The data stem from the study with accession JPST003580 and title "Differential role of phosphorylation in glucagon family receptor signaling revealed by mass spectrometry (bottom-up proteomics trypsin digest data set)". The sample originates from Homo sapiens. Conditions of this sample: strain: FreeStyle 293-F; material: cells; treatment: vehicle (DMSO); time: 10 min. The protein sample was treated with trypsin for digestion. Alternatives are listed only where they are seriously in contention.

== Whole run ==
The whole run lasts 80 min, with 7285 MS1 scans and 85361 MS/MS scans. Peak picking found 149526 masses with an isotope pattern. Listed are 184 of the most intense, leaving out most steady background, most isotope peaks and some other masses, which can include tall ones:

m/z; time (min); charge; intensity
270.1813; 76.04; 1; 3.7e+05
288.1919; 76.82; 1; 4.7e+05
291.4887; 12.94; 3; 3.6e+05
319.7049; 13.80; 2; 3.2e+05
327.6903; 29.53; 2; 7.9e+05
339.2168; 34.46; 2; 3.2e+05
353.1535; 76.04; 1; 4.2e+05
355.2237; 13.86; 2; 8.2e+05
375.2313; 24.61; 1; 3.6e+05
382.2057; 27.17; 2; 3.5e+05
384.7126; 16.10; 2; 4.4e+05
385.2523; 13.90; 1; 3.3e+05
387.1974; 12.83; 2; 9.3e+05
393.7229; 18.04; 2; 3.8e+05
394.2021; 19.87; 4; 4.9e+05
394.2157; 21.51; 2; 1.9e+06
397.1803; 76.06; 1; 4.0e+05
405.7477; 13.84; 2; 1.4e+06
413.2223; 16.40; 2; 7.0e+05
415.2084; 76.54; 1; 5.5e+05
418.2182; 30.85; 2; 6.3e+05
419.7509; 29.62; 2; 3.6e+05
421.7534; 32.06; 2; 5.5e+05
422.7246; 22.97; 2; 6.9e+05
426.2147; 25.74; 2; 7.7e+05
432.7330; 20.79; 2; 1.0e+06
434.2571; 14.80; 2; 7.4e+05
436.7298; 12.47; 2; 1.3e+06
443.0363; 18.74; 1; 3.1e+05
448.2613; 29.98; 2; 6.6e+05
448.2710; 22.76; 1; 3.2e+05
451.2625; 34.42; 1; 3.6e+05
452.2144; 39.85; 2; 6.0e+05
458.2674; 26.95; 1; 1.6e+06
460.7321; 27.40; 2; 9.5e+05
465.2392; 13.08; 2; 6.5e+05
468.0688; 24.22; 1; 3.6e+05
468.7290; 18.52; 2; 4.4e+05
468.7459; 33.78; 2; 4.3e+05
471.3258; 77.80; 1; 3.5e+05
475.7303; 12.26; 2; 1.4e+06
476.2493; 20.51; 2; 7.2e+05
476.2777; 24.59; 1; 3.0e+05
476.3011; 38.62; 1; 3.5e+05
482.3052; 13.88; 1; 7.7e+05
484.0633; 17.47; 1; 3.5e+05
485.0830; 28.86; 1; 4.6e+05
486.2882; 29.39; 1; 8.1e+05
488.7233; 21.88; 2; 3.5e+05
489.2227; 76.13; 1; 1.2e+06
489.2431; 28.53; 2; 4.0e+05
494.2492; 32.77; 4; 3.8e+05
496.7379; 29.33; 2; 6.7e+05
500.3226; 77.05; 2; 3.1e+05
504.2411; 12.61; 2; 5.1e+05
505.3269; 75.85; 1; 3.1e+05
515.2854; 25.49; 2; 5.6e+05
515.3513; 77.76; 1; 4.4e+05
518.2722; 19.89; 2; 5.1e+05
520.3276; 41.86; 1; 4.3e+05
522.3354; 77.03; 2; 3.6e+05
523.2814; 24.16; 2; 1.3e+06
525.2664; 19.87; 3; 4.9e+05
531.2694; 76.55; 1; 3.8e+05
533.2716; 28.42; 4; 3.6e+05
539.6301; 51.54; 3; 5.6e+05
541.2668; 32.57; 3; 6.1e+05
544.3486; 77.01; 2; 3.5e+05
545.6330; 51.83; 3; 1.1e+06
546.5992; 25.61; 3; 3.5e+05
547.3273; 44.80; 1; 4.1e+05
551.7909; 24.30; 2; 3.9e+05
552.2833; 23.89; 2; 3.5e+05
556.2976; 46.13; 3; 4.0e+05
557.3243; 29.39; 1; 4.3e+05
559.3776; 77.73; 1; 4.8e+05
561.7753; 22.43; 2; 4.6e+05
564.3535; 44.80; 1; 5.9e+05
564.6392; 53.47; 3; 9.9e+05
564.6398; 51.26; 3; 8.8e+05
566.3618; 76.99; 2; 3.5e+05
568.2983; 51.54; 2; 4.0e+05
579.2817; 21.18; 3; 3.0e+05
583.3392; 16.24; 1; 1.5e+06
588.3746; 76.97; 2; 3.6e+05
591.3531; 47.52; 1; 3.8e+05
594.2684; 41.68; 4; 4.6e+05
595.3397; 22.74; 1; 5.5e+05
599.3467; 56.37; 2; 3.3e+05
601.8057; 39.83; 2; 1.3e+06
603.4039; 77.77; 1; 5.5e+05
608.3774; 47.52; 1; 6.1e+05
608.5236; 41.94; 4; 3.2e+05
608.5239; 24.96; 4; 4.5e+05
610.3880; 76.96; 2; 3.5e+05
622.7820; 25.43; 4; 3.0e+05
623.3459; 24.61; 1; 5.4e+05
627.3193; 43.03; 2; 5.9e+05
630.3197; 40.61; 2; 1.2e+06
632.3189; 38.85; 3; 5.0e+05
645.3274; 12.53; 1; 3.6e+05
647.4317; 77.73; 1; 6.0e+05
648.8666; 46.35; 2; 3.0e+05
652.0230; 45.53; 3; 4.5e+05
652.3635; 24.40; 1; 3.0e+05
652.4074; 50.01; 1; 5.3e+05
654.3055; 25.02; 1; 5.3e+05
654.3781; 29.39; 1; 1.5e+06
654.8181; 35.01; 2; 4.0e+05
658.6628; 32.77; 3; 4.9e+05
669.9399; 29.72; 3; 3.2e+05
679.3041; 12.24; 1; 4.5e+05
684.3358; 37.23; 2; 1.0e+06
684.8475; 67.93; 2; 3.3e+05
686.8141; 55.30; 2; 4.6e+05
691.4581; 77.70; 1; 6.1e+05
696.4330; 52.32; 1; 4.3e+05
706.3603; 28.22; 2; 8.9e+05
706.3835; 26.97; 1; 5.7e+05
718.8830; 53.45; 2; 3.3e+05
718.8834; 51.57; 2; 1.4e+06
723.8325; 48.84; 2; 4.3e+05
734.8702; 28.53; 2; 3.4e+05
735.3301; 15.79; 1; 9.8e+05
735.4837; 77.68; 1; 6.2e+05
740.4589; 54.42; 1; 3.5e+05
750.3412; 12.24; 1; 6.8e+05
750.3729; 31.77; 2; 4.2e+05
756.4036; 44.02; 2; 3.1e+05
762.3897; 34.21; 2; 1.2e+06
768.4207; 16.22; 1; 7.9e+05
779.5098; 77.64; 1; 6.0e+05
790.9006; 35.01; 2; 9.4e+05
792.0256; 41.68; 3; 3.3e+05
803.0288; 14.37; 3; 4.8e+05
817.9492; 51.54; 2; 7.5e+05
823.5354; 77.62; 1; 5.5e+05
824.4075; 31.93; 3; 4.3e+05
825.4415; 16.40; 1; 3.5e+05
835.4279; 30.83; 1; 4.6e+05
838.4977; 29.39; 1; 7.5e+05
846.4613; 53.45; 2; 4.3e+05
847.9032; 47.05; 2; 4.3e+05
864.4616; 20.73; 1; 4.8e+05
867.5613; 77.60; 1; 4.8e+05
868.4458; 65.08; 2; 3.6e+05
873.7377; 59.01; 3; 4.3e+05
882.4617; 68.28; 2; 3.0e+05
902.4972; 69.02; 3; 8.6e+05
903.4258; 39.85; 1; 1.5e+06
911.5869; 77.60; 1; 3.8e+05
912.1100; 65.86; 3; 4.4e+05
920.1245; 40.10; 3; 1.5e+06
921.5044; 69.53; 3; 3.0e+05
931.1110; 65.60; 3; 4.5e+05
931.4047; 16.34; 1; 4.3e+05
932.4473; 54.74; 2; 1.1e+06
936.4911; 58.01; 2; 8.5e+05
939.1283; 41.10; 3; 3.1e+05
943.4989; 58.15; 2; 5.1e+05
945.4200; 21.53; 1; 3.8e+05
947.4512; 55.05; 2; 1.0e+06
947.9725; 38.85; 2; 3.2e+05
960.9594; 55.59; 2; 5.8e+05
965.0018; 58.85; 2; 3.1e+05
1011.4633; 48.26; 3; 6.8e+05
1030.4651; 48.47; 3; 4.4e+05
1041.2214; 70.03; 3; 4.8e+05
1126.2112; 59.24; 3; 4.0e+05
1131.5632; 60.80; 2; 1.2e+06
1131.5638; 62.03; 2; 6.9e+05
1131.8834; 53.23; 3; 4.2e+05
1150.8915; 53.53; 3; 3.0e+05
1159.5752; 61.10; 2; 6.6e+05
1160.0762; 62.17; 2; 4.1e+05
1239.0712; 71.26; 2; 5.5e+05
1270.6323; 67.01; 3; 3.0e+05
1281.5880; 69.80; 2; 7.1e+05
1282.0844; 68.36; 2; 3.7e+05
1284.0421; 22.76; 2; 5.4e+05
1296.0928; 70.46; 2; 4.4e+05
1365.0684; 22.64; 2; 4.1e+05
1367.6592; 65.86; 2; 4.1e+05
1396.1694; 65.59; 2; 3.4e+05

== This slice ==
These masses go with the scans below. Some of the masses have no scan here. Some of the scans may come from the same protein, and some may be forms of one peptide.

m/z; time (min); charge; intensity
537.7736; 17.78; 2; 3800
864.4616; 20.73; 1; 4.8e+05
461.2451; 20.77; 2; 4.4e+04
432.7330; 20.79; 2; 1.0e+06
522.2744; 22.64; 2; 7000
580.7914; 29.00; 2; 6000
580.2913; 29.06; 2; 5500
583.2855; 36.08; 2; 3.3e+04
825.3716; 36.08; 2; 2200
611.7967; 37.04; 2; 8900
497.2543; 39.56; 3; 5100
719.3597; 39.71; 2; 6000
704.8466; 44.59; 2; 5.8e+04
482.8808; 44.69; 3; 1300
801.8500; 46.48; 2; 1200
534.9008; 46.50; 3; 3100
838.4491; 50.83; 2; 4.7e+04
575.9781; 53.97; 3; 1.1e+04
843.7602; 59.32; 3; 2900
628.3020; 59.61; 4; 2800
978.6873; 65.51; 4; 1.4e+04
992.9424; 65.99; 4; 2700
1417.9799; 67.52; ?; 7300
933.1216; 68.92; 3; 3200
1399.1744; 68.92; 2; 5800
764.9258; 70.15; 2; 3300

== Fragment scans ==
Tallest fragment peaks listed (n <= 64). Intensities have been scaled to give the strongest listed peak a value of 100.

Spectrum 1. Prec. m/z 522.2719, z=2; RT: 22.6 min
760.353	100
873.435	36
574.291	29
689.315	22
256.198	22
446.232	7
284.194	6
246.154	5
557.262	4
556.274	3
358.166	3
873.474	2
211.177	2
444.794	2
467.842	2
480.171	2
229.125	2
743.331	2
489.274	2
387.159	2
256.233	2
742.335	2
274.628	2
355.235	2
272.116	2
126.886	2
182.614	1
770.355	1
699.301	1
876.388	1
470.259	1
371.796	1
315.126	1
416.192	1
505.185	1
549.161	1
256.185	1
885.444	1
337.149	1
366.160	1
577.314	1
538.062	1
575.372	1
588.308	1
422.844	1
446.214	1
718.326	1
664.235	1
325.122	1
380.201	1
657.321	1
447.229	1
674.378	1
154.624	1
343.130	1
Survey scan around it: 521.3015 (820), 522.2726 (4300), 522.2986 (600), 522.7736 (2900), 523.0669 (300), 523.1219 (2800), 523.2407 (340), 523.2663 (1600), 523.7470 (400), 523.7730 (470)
Suggested sequence: (+57.02)-LLADQAEAR (prob. 0.85)
Protein: Large ribosomal subunit protein eL19 (RPL19, P84098)
Identified fragments: 229.125 (y2-NH3), 246.154 (y2), 256.198 (a2), 284.194 (b2), 315.126 (int ADQ), 355.235 (b3), 358.166 (y3-NH3), 446.232 (y4), 470.259 (b4), 556.274 (y5-H2O), 557.262 (y5-NH3), 574.291 (y5), 689.315 (y6), 742.335 (y7-H2O), 743.331 (y7-NH3), 760.353 (y7), 873.435 (y8)

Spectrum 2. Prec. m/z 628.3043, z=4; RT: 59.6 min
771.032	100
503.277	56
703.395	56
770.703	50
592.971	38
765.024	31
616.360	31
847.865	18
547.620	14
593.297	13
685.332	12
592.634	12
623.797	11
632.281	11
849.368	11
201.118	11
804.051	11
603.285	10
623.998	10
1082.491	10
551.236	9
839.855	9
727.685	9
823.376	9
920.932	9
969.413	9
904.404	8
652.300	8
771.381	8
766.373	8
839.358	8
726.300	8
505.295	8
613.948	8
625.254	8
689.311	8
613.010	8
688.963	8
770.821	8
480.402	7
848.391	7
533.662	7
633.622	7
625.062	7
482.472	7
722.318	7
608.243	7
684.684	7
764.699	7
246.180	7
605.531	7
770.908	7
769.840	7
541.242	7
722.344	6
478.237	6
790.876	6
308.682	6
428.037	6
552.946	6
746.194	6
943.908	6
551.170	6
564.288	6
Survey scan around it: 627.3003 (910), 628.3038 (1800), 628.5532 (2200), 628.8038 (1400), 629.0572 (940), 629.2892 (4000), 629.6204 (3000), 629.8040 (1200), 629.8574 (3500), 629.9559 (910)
Suggested sequence: TVEEVLGHFGVNESTGLSLEQVK with a calcium ion in place of two protons (+37.947 Da) (unlocalised) (prob. 0.40)
Protein: Sarcoplasmic/endoplasmic reticulum calcium ATPase 2 (ATP2A2, P16615), if the peptide is right
Identified fragments: 246.180 (y2), 308.682 (y5++), 503.277 (y4), 613.948 (y17+++), 616.360 (y5), 623.797 (p-H2O++++), 684.684 (y19+++), 703.395 (y6), 727.685 (y20+++), 770.703 (y21+++), 771.032 (y21+++ isotope), 823.376 (y15++), 839.358 (b16-NH3++), 839.855 (b16-NH3++ isotope), 847.865 (b16++), 904.404 (b17++), 1082.491 (y20-NH3++)

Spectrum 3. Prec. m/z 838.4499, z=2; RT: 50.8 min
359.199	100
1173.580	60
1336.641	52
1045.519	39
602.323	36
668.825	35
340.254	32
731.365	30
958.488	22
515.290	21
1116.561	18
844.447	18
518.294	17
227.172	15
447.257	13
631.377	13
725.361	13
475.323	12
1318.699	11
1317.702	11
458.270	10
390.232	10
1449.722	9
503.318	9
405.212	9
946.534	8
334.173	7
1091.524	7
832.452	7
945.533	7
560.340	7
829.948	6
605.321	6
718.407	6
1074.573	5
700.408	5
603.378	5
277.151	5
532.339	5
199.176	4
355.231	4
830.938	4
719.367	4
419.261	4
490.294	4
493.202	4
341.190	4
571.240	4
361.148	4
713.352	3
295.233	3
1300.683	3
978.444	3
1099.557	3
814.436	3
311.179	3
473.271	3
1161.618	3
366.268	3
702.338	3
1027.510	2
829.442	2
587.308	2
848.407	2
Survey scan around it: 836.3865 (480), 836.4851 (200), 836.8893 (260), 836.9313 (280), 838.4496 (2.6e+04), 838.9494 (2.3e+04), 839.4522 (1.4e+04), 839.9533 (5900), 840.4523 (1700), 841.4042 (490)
Suggested sequence: LLGSSFSSGPVADGIIR (prob. 0.60)
Protein: Protein sprouty homolog 2 (SPRY2, O43597), if the peptide is right
Identified fragments: 199.176 (a2), 227.172 (b2), 587.308 (b6-H2O), 605.321 (b6), 725.361 (y15++), 829.442 (p-H2O++), 1449.722 (y15)

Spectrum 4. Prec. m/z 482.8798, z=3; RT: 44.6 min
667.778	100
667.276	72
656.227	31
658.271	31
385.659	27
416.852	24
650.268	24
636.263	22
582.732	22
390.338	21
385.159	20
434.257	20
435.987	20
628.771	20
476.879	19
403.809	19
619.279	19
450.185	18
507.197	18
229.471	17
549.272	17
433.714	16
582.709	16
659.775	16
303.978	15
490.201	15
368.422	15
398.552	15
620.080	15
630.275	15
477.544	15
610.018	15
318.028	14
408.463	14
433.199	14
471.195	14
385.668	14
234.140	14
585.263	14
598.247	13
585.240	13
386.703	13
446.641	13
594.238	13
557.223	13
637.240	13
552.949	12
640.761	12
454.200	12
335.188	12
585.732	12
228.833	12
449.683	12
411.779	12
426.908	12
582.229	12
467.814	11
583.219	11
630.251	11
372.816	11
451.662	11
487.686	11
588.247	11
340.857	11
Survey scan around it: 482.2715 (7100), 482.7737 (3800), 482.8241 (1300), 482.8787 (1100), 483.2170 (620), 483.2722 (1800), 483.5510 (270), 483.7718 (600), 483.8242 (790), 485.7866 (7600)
Suggested sequence: IGIFGQDEDVTSK with a calcium ion in place of two protons (+37.947 Da); the site is not settled (prob. 0.40)
Protein: Sarcoplasmic/endoplasmic reticulum calcium ATPase 2 (ATP2A2, P16615), if the peptide is right
Identified fragments: 335.188 (y3), 434.257 (y4), 476.879 (p-H2O+++), 582.229 (y10++), 630.251 (y11-NH3++), 658.271 (y12-H2O++), 667.276 (y12++), 667.778 (y12++ isotope)

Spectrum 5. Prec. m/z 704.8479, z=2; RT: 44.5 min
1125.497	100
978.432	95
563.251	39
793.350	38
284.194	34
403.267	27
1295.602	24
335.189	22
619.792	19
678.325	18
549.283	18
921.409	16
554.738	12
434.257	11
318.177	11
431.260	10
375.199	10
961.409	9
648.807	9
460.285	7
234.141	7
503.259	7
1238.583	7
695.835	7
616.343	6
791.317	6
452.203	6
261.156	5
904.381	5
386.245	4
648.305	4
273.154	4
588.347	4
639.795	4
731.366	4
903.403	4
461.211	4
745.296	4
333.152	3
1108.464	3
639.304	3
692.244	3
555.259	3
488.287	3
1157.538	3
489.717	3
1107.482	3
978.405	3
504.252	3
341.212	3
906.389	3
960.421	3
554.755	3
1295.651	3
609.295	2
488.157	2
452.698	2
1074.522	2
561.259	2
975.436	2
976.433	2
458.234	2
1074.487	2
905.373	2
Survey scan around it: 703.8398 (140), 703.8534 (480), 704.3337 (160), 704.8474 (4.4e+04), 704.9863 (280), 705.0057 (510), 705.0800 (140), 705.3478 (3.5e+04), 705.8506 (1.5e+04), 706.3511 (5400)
Suggested sequence: IGIFGQDEDVTSK (prob. 0.99)
Protein: Sarcoplasmic/endoplasmic reticulum calcium ATPase 2 (ATP2A2, P16615)
Identified fragments: 234.141 (y2), 261.156 (int IF), 284.194 (b3), 318.177 (int GIF), 333.152 (int FGQ), 335.189 (y3), 375.199 (int GIFG), 403.267 (a4), 431.260 (b4), 434.257 (y4), 452.203 (y8-H2O++), 452.698 (y8-NH3++), 460.285 (a5), 461.211 (y8++), 488.157 (int QDED), 488.287 (b5), 489.717 (y9++), 549.283 (y5), 554.738 (y10-NH3++), 563.251 (y10++), 588.347 (a6), 616.343 (b6), 619.792 (y11++), 639.304 (y12-H2O++), 639.795 (y12-NH3++), 648.305 (y12++), 678.325 (y6), 695.835 (p-H2O++), 731.366 (b7), 793.350 (y7), 903.403 (y8-H2O), 904.381 (y8-NH3), 921.409 (y8), 960.421 (y9-H2O), 961.409 (y9-NH3), 975.436 (b9), 976.433 (b9 isotope), 978.432 (y9), 1074.487 (b10), 1107.482 (y10-H2O), 1108.464 (y10-NH3), 1125.497 (y10), 1157.538 (b11-H2O), 1238.583 (y11), 1295.602 (y12)

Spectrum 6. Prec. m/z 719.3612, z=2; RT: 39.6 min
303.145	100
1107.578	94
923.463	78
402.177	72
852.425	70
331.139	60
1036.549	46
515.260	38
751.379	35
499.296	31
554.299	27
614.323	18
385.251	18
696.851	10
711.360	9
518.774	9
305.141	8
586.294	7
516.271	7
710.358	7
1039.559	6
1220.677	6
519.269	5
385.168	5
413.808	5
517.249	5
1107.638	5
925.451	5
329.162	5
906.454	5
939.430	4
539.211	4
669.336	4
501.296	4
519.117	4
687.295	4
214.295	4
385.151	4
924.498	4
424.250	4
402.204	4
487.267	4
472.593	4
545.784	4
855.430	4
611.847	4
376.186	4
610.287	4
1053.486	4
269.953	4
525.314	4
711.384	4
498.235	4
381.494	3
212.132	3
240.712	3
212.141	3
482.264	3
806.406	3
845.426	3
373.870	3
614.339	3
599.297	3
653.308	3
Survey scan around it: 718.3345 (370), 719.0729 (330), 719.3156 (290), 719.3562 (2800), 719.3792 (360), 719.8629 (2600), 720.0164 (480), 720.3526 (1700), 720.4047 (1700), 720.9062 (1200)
Suggested sequence: (+57.02)-C(+57.02)LALATHDNPLR (prob. 0.85)
Protein: Sarcoplasmic/endoplasmic reticulum calcium ATPase 2 (ATP2A2, P16615)
Identified fragments: 303.145 (a2), 331.139 (b2), 385.251 (y3), 402.177 (b3), 482.264 (y4-NH3), 487.267 (a4), 499.296 (y4), 515.260 (b4), 518.774 (y9++), 545.784 (y10-NH3++), 554.299 (y10++), 586.294 (b5), 614.323 (y5), 669.336 (b6-H2O), 710.358 (p-H2O++), 751.379 (y6), 852.425 (y7), 923.463 (y8), 939.430 (b8), 1036.549 (y9), 1053.486 (b9), 1107.578 (y10), 1220.677 (y11)

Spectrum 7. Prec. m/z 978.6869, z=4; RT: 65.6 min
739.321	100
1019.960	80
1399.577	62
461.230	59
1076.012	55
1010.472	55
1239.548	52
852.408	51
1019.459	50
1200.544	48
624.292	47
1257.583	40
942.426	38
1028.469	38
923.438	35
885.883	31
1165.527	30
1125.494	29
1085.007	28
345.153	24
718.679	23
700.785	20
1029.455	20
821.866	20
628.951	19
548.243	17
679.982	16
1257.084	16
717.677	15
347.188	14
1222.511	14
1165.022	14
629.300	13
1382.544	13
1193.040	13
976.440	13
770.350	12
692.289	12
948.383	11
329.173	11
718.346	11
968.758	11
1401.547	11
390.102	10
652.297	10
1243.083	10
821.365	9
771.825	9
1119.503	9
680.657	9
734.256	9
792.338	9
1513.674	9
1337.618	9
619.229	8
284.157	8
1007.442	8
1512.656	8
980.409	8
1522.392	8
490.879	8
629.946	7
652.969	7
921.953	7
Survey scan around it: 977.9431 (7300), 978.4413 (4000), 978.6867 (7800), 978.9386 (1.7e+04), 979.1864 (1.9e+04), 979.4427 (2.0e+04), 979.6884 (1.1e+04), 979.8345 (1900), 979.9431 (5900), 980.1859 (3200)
Suggested sequence: DDKPVNC(+57.02)HQYDGLVELATIC(+57.02)ALC(+57.02)NDSALDYNEAK (prob. 0.99)
Protein: Sarcoplasmic/endoplasmic reticulum calcium ATPase 2 (ATP2A2, P16615)
Identified fragments: 347.188 (y3), 390.102 (int C(+57.02)ND), 461.230 (y4), 624.292 (y5), 652.297 (b17+++), 739.321 (y6), 771.825 (b13++), 792.338 (y14++), 821.365 (b14++), 852.408 (y7), 885.883 (b15++), 923.438 (y8), 942.426 (b16++), 948.383 (b8-H2O), 1010.472 (y9), 1019.459 (b18-H2O++), 1019.960 (b18-NH3++), 1028.469 (b18++), 1076.012 (b19-H2O++), 1085.007 (b19++), 1125.494 (y10), 1165.022 (b20++), 1165.527 (b20++ isotope), 1200.544 (b21++), 1222.511 (y11-NH3), 1239.548 (y11), 1257.084 (b22++), 1257.583 (b22++ isotope), 1382.544 (y12-NH3), 1399.577 (y12), 1512.656 (y13)

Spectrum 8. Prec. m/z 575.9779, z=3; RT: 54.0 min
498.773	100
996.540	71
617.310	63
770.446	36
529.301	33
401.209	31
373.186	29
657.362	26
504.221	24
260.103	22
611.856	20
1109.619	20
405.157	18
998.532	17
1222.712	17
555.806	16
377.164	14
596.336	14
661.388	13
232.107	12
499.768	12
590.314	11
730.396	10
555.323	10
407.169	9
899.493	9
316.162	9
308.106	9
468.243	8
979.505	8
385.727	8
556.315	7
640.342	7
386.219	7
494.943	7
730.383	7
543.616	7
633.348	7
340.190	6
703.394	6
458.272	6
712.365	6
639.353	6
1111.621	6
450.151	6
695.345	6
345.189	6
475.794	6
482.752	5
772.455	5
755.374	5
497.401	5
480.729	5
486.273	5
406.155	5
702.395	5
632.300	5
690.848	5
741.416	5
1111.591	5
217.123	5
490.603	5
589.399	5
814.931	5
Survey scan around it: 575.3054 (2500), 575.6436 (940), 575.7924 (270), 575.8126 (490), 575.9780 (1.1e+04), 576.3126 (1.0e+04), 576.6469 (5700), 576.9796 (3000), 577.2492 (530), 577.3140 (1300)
Suggested sequence: PFC(+57.02)VILPEIQKPER (prob. 0.99)
Protein: Protein transport protein Sec61 subunit alpha isoform 1 (SEC61A1, P61619)
Identified fragments: 260.103 (int C(+57.02)V), 308.106 (int FC(+57.02)), 373.186 (int C(+57.02)VI), 377.164 (a3), 385.727 (y6++), 401.209 (y3), 405.157 (b3), 407.169 (int FC(+57.02)V), 468.243 (int PEIQ), 486.273 (int C(+57.02)VIL), 498.773 (y8++), 504.221 (b4), 529.301 (y4), 555.323 (y9++), 596.336 (int PEIQK), 611.856 (y10++), 617.310 (b5), 639.353 (y5-H2O), 640.342 (y5-NH3), 657.362 (y5), 661.388 (y11++), 702.395 (a6), 703.394 (b12-NH3++), 730.396 (b6), 741.416 (y12++), 770.446 (y6), 814.931 (y13++), 899.493 (y7), 979.505 (y8-NH3), 996.540 (y8), 1109.619 (y9), 1222.712 (y10)

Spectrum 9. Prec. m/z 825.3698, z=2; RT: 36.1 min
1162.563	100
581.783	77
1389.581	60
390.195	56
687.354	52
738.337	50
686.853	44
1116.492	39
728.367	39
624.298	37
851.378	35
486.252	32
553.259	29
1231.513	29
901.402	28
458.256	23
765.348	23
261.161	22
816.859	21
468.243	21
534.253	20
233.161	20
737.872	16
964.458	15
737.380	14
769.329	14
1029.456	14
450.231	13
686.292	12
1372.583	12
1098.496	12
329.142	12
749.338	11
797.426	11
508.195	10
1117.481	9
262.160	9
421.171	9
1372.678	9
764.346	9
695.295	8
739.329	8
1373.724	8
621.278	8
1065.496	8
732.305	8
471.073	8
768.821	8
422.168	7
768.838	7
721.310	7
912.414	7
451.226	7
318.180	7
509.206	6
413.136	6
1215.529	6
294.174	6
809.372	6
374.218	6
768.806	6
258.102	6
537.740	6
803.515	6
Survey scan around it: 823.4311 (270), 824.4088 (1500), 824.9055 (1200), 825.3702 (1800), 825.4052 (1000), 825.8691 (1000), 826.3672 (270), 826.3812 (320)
Suggested sequence: IFGTDSQYNAYNEK (prob. 0.99)
Protein: Methylsterol monooxygenase 1 (MSMO1, Q15800)
Identified fragments: 233.161 (a2), 261.161 (b2), 318.180 (b3), 390.195 (y3), 421.171 (int FGTD), 534.253 (b5), 553.259 (y4), 621.278 (b6), 624.298 (y5), 686.292 (y12-H2O++), 695.295 (y12++), 721.310 (y6-NH3), 732.305 (b7-NH3), 738.337 (y6), 749.338 (b7), 768.838 (y13++), 816.859 (p-NH3++), 901.402 (y7), 912.414 (b8), 1029.456 (y8), 1116.492 (y9), 1231.513 (y10), 1389.581 (y12)
Likely co-fragmented peptide: SSTPLPTISSSAENTR (2+, m/z 824.41): 486.252 (b5), 764.346 (y7), 851.378 (y8), 964.458 (y9), 1162.563 (y11)

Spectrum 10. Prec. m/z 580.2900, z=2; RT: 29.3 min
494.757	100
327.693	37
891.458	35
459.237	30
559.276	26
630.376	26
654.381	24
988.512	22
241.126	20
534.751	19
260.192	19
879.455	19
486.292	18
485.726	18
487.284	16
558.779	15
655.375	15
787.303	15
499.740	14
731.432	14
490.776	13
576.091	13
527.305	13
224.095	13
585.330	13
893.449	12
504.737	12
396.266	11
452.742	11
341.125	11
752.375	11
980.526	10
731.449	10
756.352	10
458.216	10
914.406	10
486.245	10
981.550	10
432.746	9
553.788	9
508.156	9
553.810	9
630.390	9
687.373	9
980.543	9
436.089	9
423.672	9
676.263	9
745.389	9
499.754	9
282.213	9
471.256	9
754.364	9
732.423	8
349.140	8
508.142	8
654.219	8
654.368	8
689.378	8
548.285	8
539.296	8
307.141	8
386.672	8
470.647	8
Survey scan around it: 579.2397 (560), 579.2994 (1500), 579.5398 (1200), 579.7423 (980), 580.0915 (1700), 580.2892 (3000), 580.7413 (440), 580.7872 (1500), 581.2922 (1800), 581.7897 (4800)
Suggested sequence: unassigned

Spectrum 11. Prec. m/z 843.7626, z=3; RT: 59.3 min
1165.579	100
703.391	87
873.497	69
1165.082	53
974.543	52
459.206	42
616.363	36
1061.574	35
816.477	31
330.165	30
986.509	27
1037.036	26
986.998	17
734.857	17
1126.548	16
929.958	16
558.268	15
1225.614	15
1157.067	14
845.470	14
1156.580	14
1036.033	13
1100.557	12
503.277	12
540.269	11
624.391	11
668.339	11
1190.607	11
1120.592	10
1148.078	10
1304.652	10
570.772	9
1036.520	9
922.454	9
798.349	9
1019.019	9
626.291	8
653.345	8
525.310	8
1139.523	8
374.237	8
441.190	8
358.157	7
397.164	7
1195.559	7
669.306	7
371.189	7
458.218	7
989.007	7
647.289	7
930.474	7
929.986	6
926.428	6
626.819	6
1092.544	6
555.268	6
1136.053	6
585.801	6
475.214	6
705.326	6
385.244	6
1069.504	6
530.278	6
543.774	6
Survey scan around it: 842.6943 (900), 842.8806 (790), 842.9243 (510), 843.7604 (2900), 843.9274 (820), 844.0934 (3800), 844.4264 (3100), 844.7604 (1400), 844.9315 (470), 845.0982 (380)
Suggested sequence: TVEEVLGH(+57.02)FGVNESTGLSLEQVK (prob. 0.75)
Protein: Sarcoplasmic/endoplasmic reticulum calcium ATPase 2 (ATP2A2, P16615), if the peptide is right
Identified fragments: 330.165 (b3), 358.157 (int VEE), 371.189 (int LEQ), 374.237 (y3), 441.190 (b4-H2O), 458.218 (int SLEQ), 459.206 (b4), 503.277 (y4), 530.278 (a5), 540.269 (b5-H2O), 558.268 (b5), 616.363 (y5), 653.345 (b6-H2O), 703.391 (y6), 734.857 (b13++), 816.477 (y7), 873.497 (y8), 922.454 (b8), 929.958 (y17++), 974.543 (y9), 986.509 (y18++), 1036.033 (y19++), 1061.574 (y10), 1069.504 (b20-H2O++), 1100.557 (y20++), 1126.548 (b10), 1156.580 (y21-NH3++), 1165.082 (y21++), 1165.579 (y21++ isotope), 1190.607 (y11), 1225.614 (b11), 1304.652 (y12)

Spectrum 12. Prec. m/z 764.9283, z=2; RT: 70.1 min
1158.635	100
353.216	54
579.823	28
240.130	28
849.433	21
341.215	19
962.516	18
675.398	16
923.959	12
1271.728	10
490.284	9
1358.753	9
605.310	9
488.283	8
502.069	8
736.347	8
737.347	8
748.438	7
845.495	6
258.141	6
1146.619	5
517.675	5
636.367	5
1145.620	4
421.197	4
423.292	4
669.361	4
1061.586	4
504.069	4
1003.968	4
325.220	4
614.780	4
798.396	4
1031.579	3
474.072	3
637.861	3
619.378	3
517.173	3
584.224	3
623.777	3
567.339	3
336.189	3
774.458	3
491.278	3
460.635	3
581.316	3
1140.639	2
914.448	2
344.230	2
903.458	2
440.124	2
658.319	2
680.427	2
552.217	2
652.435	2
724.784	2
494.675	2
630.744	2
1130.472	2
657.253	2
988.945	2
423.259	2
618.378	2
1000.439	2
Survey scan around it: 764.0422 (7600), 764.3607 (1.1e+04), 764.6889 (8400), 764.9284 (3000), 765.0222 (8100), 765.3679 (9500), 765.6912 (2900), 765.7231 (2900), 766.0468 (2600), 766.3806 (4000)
Suggested sequence: (+57.02)-ISLPVILMDETLK (prob. 0.85)
Protein: Sarcoplasmic/endoplasmic reticulum calcium ATPase 2 (ATP2A2, P16615)
Identified fragments: 240.130 (b2-H2O), 258.141 (b2), 353.216 (b3-H2O), 423.292 (int LPVI), 490.284 (y4), 579.823 (y10++), 605.310 (y5), 636.367 (y11++), 652.435 (a6), 669.361 (int PVILMD), 680.427 (b6), 736.347 (y6), 849.433 (y7), 962.516 (y8), 1061.586 (y9), 1140.639 (y10-H2O), 1158.635 (y10), 1271.728 (y11), 1358.753 (y12)

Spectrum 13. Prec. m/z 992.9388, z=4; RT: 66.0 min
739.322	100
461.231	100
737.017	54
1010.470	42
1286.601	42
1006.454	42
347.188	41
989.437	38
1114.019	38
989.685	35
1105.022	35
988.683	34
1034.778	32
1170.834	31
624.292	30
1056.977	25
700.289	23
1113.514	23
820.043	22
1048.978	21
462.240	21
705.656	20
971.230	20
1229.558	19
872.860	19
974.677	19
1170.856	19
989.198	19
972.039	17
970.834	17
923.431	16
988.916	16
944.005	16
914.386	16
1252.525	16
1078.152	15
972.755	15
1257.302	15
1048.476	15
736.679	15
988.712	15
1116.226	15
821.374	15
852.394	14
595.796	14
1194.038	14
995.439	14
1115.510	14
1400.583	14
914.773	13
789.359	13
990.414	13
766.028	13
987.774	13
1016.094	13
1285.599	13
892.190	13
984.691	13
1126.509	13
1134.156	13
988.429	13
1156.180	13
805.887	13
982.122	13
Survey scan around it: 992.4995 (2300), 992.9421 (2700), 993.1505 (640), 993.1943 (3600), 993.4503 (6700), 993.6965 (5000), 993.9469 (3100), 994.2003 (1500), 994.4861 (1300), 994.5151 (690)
Suggested sequence: DDKPVNC(+57.02)H(+57.02)QYDGLVELATIC(+57.02)ALC(+57.02)NDSALDYNEAK (prob. 0.15); DDKPVNC(+57.02)HQYDGLVE(+57.02)LATIC(+57.02)ALC(+57.02)NDSALDYNEAK (prob. 0.05); (+57.02)-DDKPVNC(+57.02)HQYDGLVELATIC(+57.02)ALC(+57.02)NDSALDYNEAK (prob. 0.05)
Protein: Sarcoplasmic/endoplasmic reticulum calcium ATPase 2 (ATP2A2, P16615), if the peptide is right
Identified fragments under the best match: 347.188 (y3), 461.231 (y4), 624.292 (y5), 700.289 (y12++), 739.322 (y6), 852.394 (y7), 914.386 (b15++), 923.431 (y8), 988.429 (p-H2O++++), 988.683 (p-NH3++++), 1006.454 (b17++), 1010.470 (y9), 1016.094 (b26+++), 1048.476 (b18-NH3++), 1048.978 (b18-NH3++ isotope), 1056.977 (b18++), 1105.022 (b19-NH3++), 1113.514 (b19++), 1114.019 (b19++ isotope), 1285.599 (b22++)

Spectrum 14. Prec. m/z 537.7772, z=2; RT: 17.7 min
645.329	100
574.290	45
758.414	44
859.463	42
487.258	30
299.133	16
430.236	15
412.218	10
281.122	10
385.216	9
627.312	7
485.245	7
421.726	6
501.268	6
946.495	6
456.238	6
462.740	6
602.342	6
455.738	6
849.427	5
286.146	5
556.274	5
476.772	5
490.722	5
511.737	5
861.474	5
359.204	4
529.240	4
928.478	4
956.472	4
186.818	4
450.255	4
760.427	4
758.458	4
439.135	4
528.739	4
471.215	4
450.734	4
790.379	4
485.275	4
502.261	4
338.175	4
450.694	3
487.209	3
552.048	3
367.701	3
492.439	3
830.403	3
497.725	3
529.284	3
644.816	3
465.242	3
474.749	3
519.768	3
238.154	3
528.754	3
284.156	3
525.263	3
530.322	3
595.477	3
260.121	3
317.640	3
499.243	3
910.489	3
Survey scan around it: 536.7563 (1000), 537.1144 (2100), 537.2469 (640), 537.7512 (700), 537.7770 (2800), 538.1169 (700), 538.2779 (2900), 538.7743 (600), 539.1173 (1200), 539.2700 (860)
Suggested sequence: no confident match

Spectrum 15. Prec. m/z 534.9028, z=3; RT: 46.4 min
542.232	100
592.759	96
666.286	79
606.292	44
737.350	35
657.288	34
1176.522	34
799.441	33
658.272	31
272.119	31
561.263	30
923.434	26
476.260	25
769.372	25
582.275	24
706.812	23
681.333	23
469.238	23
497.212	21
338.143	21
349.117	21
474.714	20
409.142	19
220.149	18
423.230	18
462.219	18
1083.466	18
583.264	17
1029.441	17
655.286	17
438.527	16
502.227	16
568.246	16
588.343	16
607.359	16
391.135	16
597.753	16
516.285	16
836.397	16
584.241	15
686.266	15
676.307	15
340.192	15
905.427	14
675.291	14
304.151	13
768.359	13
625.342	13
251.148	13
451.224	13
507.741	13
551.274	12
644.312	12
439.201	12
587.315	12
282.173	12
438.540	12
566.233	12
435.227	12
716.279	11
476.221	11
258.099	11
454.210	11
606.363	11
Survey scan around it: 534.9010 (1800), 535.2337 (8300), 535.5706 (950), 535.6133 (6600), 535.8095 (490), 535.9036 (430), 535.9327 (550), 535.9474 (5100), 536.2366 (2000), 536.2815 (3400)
Suggested sequence: GDVFTC(+57.02)SVMHEALH (prob. 0.99)
Identified fragments: 251.148 (y2-H2O), 272.119 (b3), 338.143 (int HEA), 340.192 (y3), 451.224 (y4-H2O), 462.219 (y8++), 469.238 (y4), 497.212 (int VMHE), 502.227 (b5-H2O), 542.232 (y9++), 592.759 (y10++), 606.292 (y5), 657.288 (y11-H2O++), 666.286 (y11++), 706.812 (y12-H2O++), 737.350 (y6), 836.397 (y7), 905.427 (y8-H2O), 923.434 (y8), 1083.466 (y9)

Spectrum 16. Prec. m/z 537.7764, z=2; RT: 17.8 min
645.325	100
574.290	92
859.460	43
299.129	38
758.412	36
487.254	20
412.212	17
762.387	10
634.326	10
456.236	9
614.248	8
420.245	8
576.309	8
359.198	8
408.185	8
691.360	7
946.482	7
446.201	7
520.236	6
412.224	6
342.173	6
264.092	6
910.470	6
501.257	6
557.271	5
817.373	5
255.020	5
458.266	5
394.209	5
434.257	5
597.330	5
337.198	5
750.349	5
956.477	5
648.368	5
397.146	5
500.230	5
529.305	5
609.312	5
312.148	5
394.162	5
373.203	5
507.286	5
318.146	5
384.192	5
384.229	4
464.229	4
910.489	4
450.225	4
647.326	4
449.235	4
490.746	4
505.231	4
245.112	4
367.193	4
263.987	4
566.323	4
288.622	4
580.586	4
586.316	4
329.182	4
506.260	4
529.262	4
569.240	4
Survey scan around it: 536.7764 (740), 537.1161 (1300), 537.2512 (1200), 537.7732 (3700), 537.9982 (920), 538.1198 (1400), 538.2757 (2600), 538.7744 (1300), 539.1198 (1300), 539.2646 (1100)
Suggested sequence: (+57.02)-ASLGTGTASPR (prob. 0.60)
Protein: Bridging integrator 2 (BIN2, Q9UBW5), if the peptide is right
Identified fragments: 329.182 (b3), 342.173 (y3-NH3), 359.198 (y3), 412.224 (y4-H2O), 487.254 (b5), 529.262 (p-NH3++), 645.325 (b7), 859.460 (y9), 946.482 (y10)

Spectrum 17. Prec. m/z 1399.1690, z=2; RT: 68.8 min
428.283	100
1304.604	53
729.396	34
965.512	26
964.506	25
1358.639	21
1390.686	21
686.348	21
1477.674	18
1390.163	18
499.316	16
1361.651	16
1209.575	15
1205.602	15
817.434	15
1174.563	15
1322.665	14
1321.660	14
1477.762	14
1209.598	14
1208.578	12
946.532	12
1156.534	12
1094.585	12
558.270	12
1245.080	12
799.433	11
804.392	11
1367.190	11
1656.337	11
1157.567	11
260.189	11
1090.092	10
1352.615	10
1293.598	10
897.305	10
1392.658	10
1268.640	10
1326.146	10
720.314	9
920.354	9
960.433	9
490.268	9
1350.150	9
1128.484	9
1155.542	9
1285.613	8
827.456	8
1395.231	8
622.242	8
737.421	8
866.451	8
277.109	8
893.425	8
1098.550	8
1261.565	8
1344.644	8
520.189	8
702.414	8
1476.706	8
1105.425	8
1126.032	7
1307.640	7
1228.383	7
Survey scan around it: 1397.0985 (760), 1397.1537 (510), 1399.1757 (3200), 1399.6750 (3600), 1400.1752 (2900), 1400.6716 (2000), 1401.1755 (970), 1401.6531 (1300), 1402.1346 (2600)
Suggested sequence: IVEFLQSFDEITAM(+15.99)TGDGVNDAPALK (prob. 0.90)
Protein: Sarcoplasmic/endoplasmic reticulum calcium ATPase 2 (ATP2A2, P16615)
Identified fragments: 428.283 (y4), 499.316 (y5), 799.433 (b7-H2O), 817.434 (b7), 827.456 (y8), 964.506 (b8), 965.512 (b8 isotope), 1157.567 (y12), 1208.578 (b10), 1209.575 (b10 isotope), 1304.604 (y13), 1321.660 (b11), 1322.665 (b11 isotope), 1390.163 (p-H2O++), 1476.706 (y15)

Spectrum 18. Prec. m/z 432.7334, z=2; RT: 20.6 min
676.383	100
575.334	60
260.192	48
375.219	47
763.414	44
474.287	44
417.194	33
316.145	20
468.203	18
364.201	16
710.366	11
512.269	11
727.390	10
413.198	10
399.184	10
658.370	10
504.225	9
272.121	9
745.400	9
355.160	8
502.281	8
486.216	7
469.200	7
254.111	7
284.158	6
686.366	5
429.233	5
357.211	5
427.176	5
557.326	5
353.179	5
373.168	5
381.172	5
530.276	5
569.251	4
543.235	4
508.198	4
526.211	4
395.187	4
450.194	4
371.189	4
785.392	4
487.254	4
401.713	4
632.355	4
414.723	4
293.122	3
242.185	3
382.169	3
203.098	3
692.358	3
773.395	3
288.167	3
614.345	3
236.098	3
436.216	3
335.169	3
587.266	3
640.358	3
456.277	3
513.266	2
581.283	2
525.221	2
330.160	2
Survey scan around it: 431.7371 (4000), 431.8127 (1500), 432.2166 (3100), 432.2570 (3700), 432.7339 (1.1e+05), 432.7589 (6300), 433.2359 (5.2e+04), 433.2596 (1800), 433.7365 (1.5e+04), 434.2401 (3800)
Suggested sequence: TSTTVDLK (prob. 0.99)
Identified fragments: 242.185 (y2-H2O), 260.192 (y2), 272.121 (b3-H2O), 288.167 (y5++), 316.145 (int TVD), 357.211 (y3-H2O), 373.168 (b4-H2O), 375.219 (y3), 417.194 (int TTVD), 429.233 (int TVDL), 456.277 (y4-H2O), 474.287 (y4), 557.326 (y5-H2O), 575.334 (y5), 587.266 (b6-H2O), 658.370 (y6-H2O), 676.383 (y6), 745.400 (y7-H2O), 763.414 (y7)

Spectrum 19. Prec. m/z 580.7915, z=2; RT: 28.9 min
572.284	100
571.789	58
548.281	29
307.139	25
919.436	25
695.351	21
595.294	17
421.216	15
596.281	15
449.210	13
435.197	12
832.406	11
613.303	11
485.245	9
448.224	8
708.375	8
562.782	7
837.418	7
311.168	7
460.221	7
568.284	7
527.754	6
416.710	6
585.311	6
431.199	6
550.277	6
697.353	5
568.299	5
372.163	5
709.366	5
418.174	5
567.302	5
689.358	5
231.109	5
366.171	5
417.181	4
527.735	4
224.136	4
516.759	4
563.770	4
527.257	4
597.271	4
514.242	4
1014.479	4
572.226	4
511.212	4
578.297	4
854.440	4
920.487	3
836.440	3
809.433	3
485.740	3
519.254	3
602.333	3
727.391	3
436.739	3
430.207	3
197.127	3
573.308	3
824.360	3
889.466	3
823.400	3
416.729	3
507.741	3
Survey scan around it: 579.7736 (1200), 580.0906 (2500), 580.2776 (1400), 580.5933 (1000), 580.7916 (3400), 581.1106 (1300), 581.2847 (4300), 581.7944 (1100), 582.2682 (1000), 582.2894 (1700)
Suggested sequence: QLSHFLQC(+57.02)K (prob. 0.99)
Protein: Sarcoplasmic/endoplasmic reticulum calcium ATPase 2 (ATP2A2, P16615)
Identified fragments: 224.136 (b2-H2O), 307.139 (y2), 311.168 (b3-H2O), 372.163 (int SHF), 416.710 (y6++), 418.174 (y3-NH3), 435.197 (y3), 448.224 (b4-H2O), 449.210 (b4-NH3), 460.221 (y7++), 485.245 (int LSHF), 507.741 (b8++), 516.759 (y8++), 548.281 (y4), 571.789 (p-H2O++), 572.284 (p-NH3++), 585.311 (a5), 595.294 (b5-H2O), 596.281 (b5-NH3), 613.303 (b5), 695.351 (y5), 708.375 (b6-H2O), 709.366 (b6-NH3), 832.406 (y6), 836.440 (b7-H2O), 837.418 (b7-NH3), 854.440 (b7), 919.436 (y7), 1014.479 (b8)

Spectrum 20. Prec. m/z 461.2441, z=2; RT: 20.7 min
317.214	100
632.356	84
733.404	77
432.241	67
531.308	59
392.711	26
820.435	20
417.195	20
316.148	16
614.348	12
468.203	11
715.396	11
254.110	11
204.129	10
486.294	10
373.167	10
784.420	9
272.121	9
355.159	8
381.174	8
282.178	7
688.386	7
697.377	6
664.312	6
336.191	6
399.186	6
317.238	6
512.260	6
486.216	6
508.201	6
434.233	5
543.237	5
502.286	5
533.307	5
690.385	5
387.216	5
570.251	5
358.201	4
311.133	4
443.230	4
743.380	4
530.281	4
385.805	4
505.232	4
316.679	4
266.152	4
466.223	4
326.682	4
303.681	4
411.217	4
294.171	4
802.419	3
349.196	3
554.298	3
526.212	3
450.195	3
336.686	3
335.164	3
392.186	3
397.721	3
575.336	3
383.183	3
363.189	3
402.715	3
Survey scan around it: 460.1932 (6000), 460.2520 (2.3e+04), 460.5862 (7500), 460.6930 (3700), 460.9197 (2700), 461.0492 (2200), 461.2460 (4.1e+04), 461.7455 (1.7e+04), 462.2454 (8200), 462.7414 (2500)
Compared with scan 18, this peptide measures about 57.02 Da heavier. Moved by the same mass, divided by the ion's charge: scan 18's y2 to 317.214, y3 to 432.241, y4 to 531.308, y5 to 632.356, y5++ to 316.679.
Suggested sequence: TSTTVDLK(+57.02) (prob. 0.65); TSTTVD(+57.02)LK (prob. 0.05)
Identified fragments under the best match: 272.121 (b3-H2O), 316.148 (int TVD), 316.679 (y5++), 317.214 (y2), 358.201 (y6-H2O++), 373.167 (b4-H2O), 417.195 (int TTVD), 432.241 (y3), 531.308 (y4), 614.348 (y5-H2O), 632.356 (y5), 715.396 (y6-H2O), 733.404 (y6), 802.419 (y7-H2O), 820.435 (y7)

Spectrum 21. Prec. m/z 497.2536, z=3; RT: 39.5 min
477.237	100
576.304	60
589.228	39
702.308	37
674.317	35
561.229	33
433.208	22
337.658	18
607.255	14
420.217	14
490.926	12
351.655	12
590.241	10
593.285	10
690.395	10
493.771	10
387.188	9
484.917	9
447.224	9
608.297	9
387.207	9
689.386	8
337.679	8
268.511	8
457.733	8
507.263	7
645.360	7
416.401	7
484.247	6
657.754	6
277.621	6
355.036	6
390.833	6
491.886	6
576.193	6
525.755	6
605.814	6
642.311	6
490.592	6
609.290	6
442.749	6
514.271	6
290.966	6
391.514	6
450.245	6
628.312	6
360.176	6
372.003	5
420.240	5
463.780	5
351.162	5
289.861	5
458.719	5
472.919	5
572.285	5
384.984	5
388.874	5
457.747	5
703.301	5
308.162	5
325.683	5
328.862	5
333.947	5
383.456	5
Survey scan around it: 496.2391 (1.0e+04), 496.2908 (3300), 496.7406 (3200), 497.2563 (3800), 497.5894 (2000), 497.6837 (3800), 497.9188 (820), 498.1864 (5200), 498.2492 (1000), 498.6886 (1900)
Suggested sequence: AQIHDVVLVGGSTR, carrying a potassium ion in place of a proton (+37.956 Da) at an undetermined site (prob. 0.30)
Protein: Heat shock 70 kDa protein 6 (HSPA6, P17066), if the peptide is right
Identified fragments: 351.655 (b6++), 420.217 (y4), 450.245 (b4), 457.733 (b8++), 477.237 (y5), 507.263 (b9++), 576.304 (y6), 689.386 (y7), 702.308 (b6)

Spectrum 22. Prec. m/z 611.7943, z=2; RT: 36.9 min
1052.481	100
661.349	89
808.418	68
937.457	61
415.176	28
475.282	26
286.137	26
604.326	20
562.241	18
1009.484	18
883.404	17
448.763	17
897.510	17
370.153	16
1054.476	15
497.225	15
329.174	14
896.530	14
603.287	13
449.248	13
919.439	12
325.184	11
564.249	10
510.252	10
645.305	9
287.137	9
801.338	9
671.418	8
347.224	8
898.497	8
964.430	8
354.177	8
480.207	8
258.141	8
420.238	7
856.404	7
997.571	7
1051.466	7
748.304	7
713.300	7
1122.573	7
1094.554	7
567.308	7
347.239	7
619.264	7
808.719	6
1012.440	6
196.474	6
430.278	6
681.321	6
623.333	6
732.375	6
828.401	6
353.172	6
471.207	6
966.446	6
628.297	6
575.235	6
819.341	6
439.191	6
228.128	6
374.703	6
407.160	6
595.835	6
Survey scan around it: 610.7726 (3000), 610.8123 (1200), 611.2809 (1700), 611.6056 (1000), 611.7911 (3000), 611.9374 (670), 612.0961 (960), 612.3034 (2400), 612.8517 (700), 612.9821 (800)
Suggested sequence: (+57.02)-LDEFGEQLSK (prob. 0.90)
Protein: Sarcoplasmic/endoplasmic reticulum calcium ATPase 2 (ATP2A2, P16615) (or a close relative)
Identified fragments: 258.141 (a2), 286.137 (b2), 347.224 (y3), 415.176 (b3), 475.282 (y4), 562.241 (b4), 603.287 (p-NH3++), 604.326 (y5), 619.264 (b5), 661.349 (y6), 748.304 (b6), 808.418 (y7), 919.439 (y8-H2O), 937.457 (y8), 1052.481 (y9)

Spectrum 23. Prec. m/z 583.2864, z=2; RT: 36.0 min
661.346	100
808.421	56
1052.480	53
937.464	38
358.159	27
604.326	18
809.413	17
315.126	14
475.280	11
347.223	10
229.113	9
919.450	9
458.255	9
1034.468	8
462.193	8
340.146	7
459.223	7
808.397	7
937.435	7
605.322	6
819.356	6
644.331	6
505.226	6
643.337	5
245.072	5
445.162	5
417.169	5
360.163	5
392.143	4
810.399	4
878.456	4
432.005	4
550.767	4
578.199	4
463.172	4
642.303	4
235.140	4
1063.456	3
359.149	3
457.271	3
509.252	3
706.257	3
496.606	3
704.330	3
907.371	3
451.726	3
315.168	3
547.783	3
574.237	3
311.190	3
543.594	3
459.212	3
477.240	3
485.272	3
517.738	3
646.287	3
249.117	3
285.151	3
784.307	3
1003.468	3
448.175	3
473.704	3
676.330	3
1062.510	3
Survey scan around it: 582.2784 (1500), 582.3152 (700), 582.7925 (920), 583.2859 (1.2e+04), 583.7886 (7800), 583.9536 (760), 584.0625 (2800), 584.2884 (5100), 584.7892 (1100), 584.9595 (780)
Relative to scan 22, this peptide measures about 57.02 Da lighter. The peaks in common include scan 22's y3, y4, y5, y6, y7, y8 and y9. Moved by the same mass: that scan's b3 to 358.159, b4 to 505.226.
Suggested sequence: LDEFGEQLSK (prob. 0.99)
Protein: Sarcoplasmic/endoplasmic reticulum calcium ATPase 2 (ATP2A2, P16615) (or a close relative)
Identified fragments: 229.113 (b2), 315.126 (int GEQ), 340.146 (b3-H2O), 347.223 (y3), 358.159 (b3), 392.143 (int DEF), 457.271 (y4-H2O), 458.255 (y4-NH3), 462.193 (int FGEQ), 475.280 (y4), 505.226 (b4), 517.738 (y9-H2O++), 604.326 (y5), 643.337 (y6-H2O), 644.331 (y6-NH3), 661.346 (y6), 808.421 (y7), 819.356 (b7), 919.450 (y8-H2O), 937.464 (y8), 1034.468 (y9-H2O), 1052.480 (y9)

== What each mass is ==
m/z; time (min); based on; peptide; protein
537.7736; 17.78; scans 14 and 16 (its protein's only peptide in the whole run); (+57.02)-ASLGTGTASPR (uncertain); BIN2, if the peptide is right (rests on one peptide)
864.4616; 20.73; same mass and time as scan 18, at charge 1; TSTTVDLK; -
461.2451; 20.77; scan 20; TSTTVDLK(+57.02) (uncertain); -
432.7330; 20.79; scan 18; TSTTVDLK; -
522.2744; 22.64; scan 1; (+57.02)-LLADQAEAR; RPL19
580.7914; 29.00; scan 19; QLSHFLQC(+57.02)K; ATP2A2
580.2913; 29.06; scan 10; unknown; -
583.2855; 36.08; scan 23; LDEFGEQLSK; ATP2A2 (or a close relative)
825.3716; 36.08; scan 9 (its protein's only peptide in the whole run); IFGTDSQYNAYNEK; MSMO1 (rests on one peptide)
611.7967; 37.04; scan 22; (+57.02)-LDEFGEQLSK; ATP2A2 (or a close relative)
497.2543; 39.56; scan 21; AQIHDVVLVGGSTR + a potassium ion in place of a proton (+37.956 Da) (site open) (only a guess); HSPA6, if the peptide is right
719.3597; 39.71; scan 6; (+57.02)-C(+57.02)LALATHDNPLR; ATP2A2
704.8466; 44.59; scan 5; IGIFGQDEDVTSK; ATP2A2
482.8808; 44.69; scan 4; IGIFGQDEDVTSK with a calcium ion in place of two protons (+37.947 Da) (unlocalised) (only a guess); ATP2A2, if the peptide is right
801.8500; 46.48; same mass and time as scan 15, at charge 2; GDVFTC(+57.02)SVMHEALH; -
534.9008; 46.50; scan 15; GDVFTC(+57.02)SVMHEALH; -
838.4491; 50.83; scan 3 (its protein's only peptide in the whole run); LLGSSFSSGPVADGIIR (uncertain); SPRY2, if the peptide is right (rests on one peptide)
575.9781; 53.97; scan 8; PFC(+57.02)VILPEIQKPER; SEC61A1
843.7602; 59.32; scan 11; TVEEVLGH(+57.02)FGVNESTGLSLEQVK (uncertain); ATP2A2, if the peptide is right
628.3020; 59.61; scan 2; TVEEVLGHFGVNESTGLSLEQVK plus a calcium ion in place of two protons (+37.947 Da), site not determined (only a guess); ATP2A2, if the peptide is right
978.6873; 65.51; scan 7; DDKPVNC(+57.02)HQYDGLVELATIC(+57.02)ALC(+57.02)NDSALDYNEAK; ATP2A2
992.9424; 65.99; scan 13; DDKPVNC(+57.02)H(+57.02)QYDGLVELATIC(+57.02)ALC(+57.02)NDSALDYNEAK (only a guess); ATP2A2, if the peptide is right
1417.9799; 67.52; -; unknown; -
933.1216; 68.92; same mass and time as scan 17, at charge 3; IVEFLQSFDEITAM(+15.99)TGDGVNDAPALK; ATP2A2
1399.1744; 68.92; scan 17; IVEFLQSFDEITAM(+15.99)TGDGVNDAPALK; ATP2A2
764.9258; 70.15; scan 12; (+57.02)-ISLPVILMDETLK; ATP2A2

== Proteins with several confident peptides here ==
- Scans 5, 6, 7, 12, 17, 19, 22 and 23: 7 peptides of Sarcoplasmic/endoplasmic reticulum calcium ATPase 2 (ATP2A2, P16615). These scans cover residues 253-262, 398-431, 560-571, 638-650, 686-711, 868-876 and 972-984 of its 1042 residues. 1 of the peptides could also come from a close relative. Scans 2, 4, 11 and 13 may belong here too.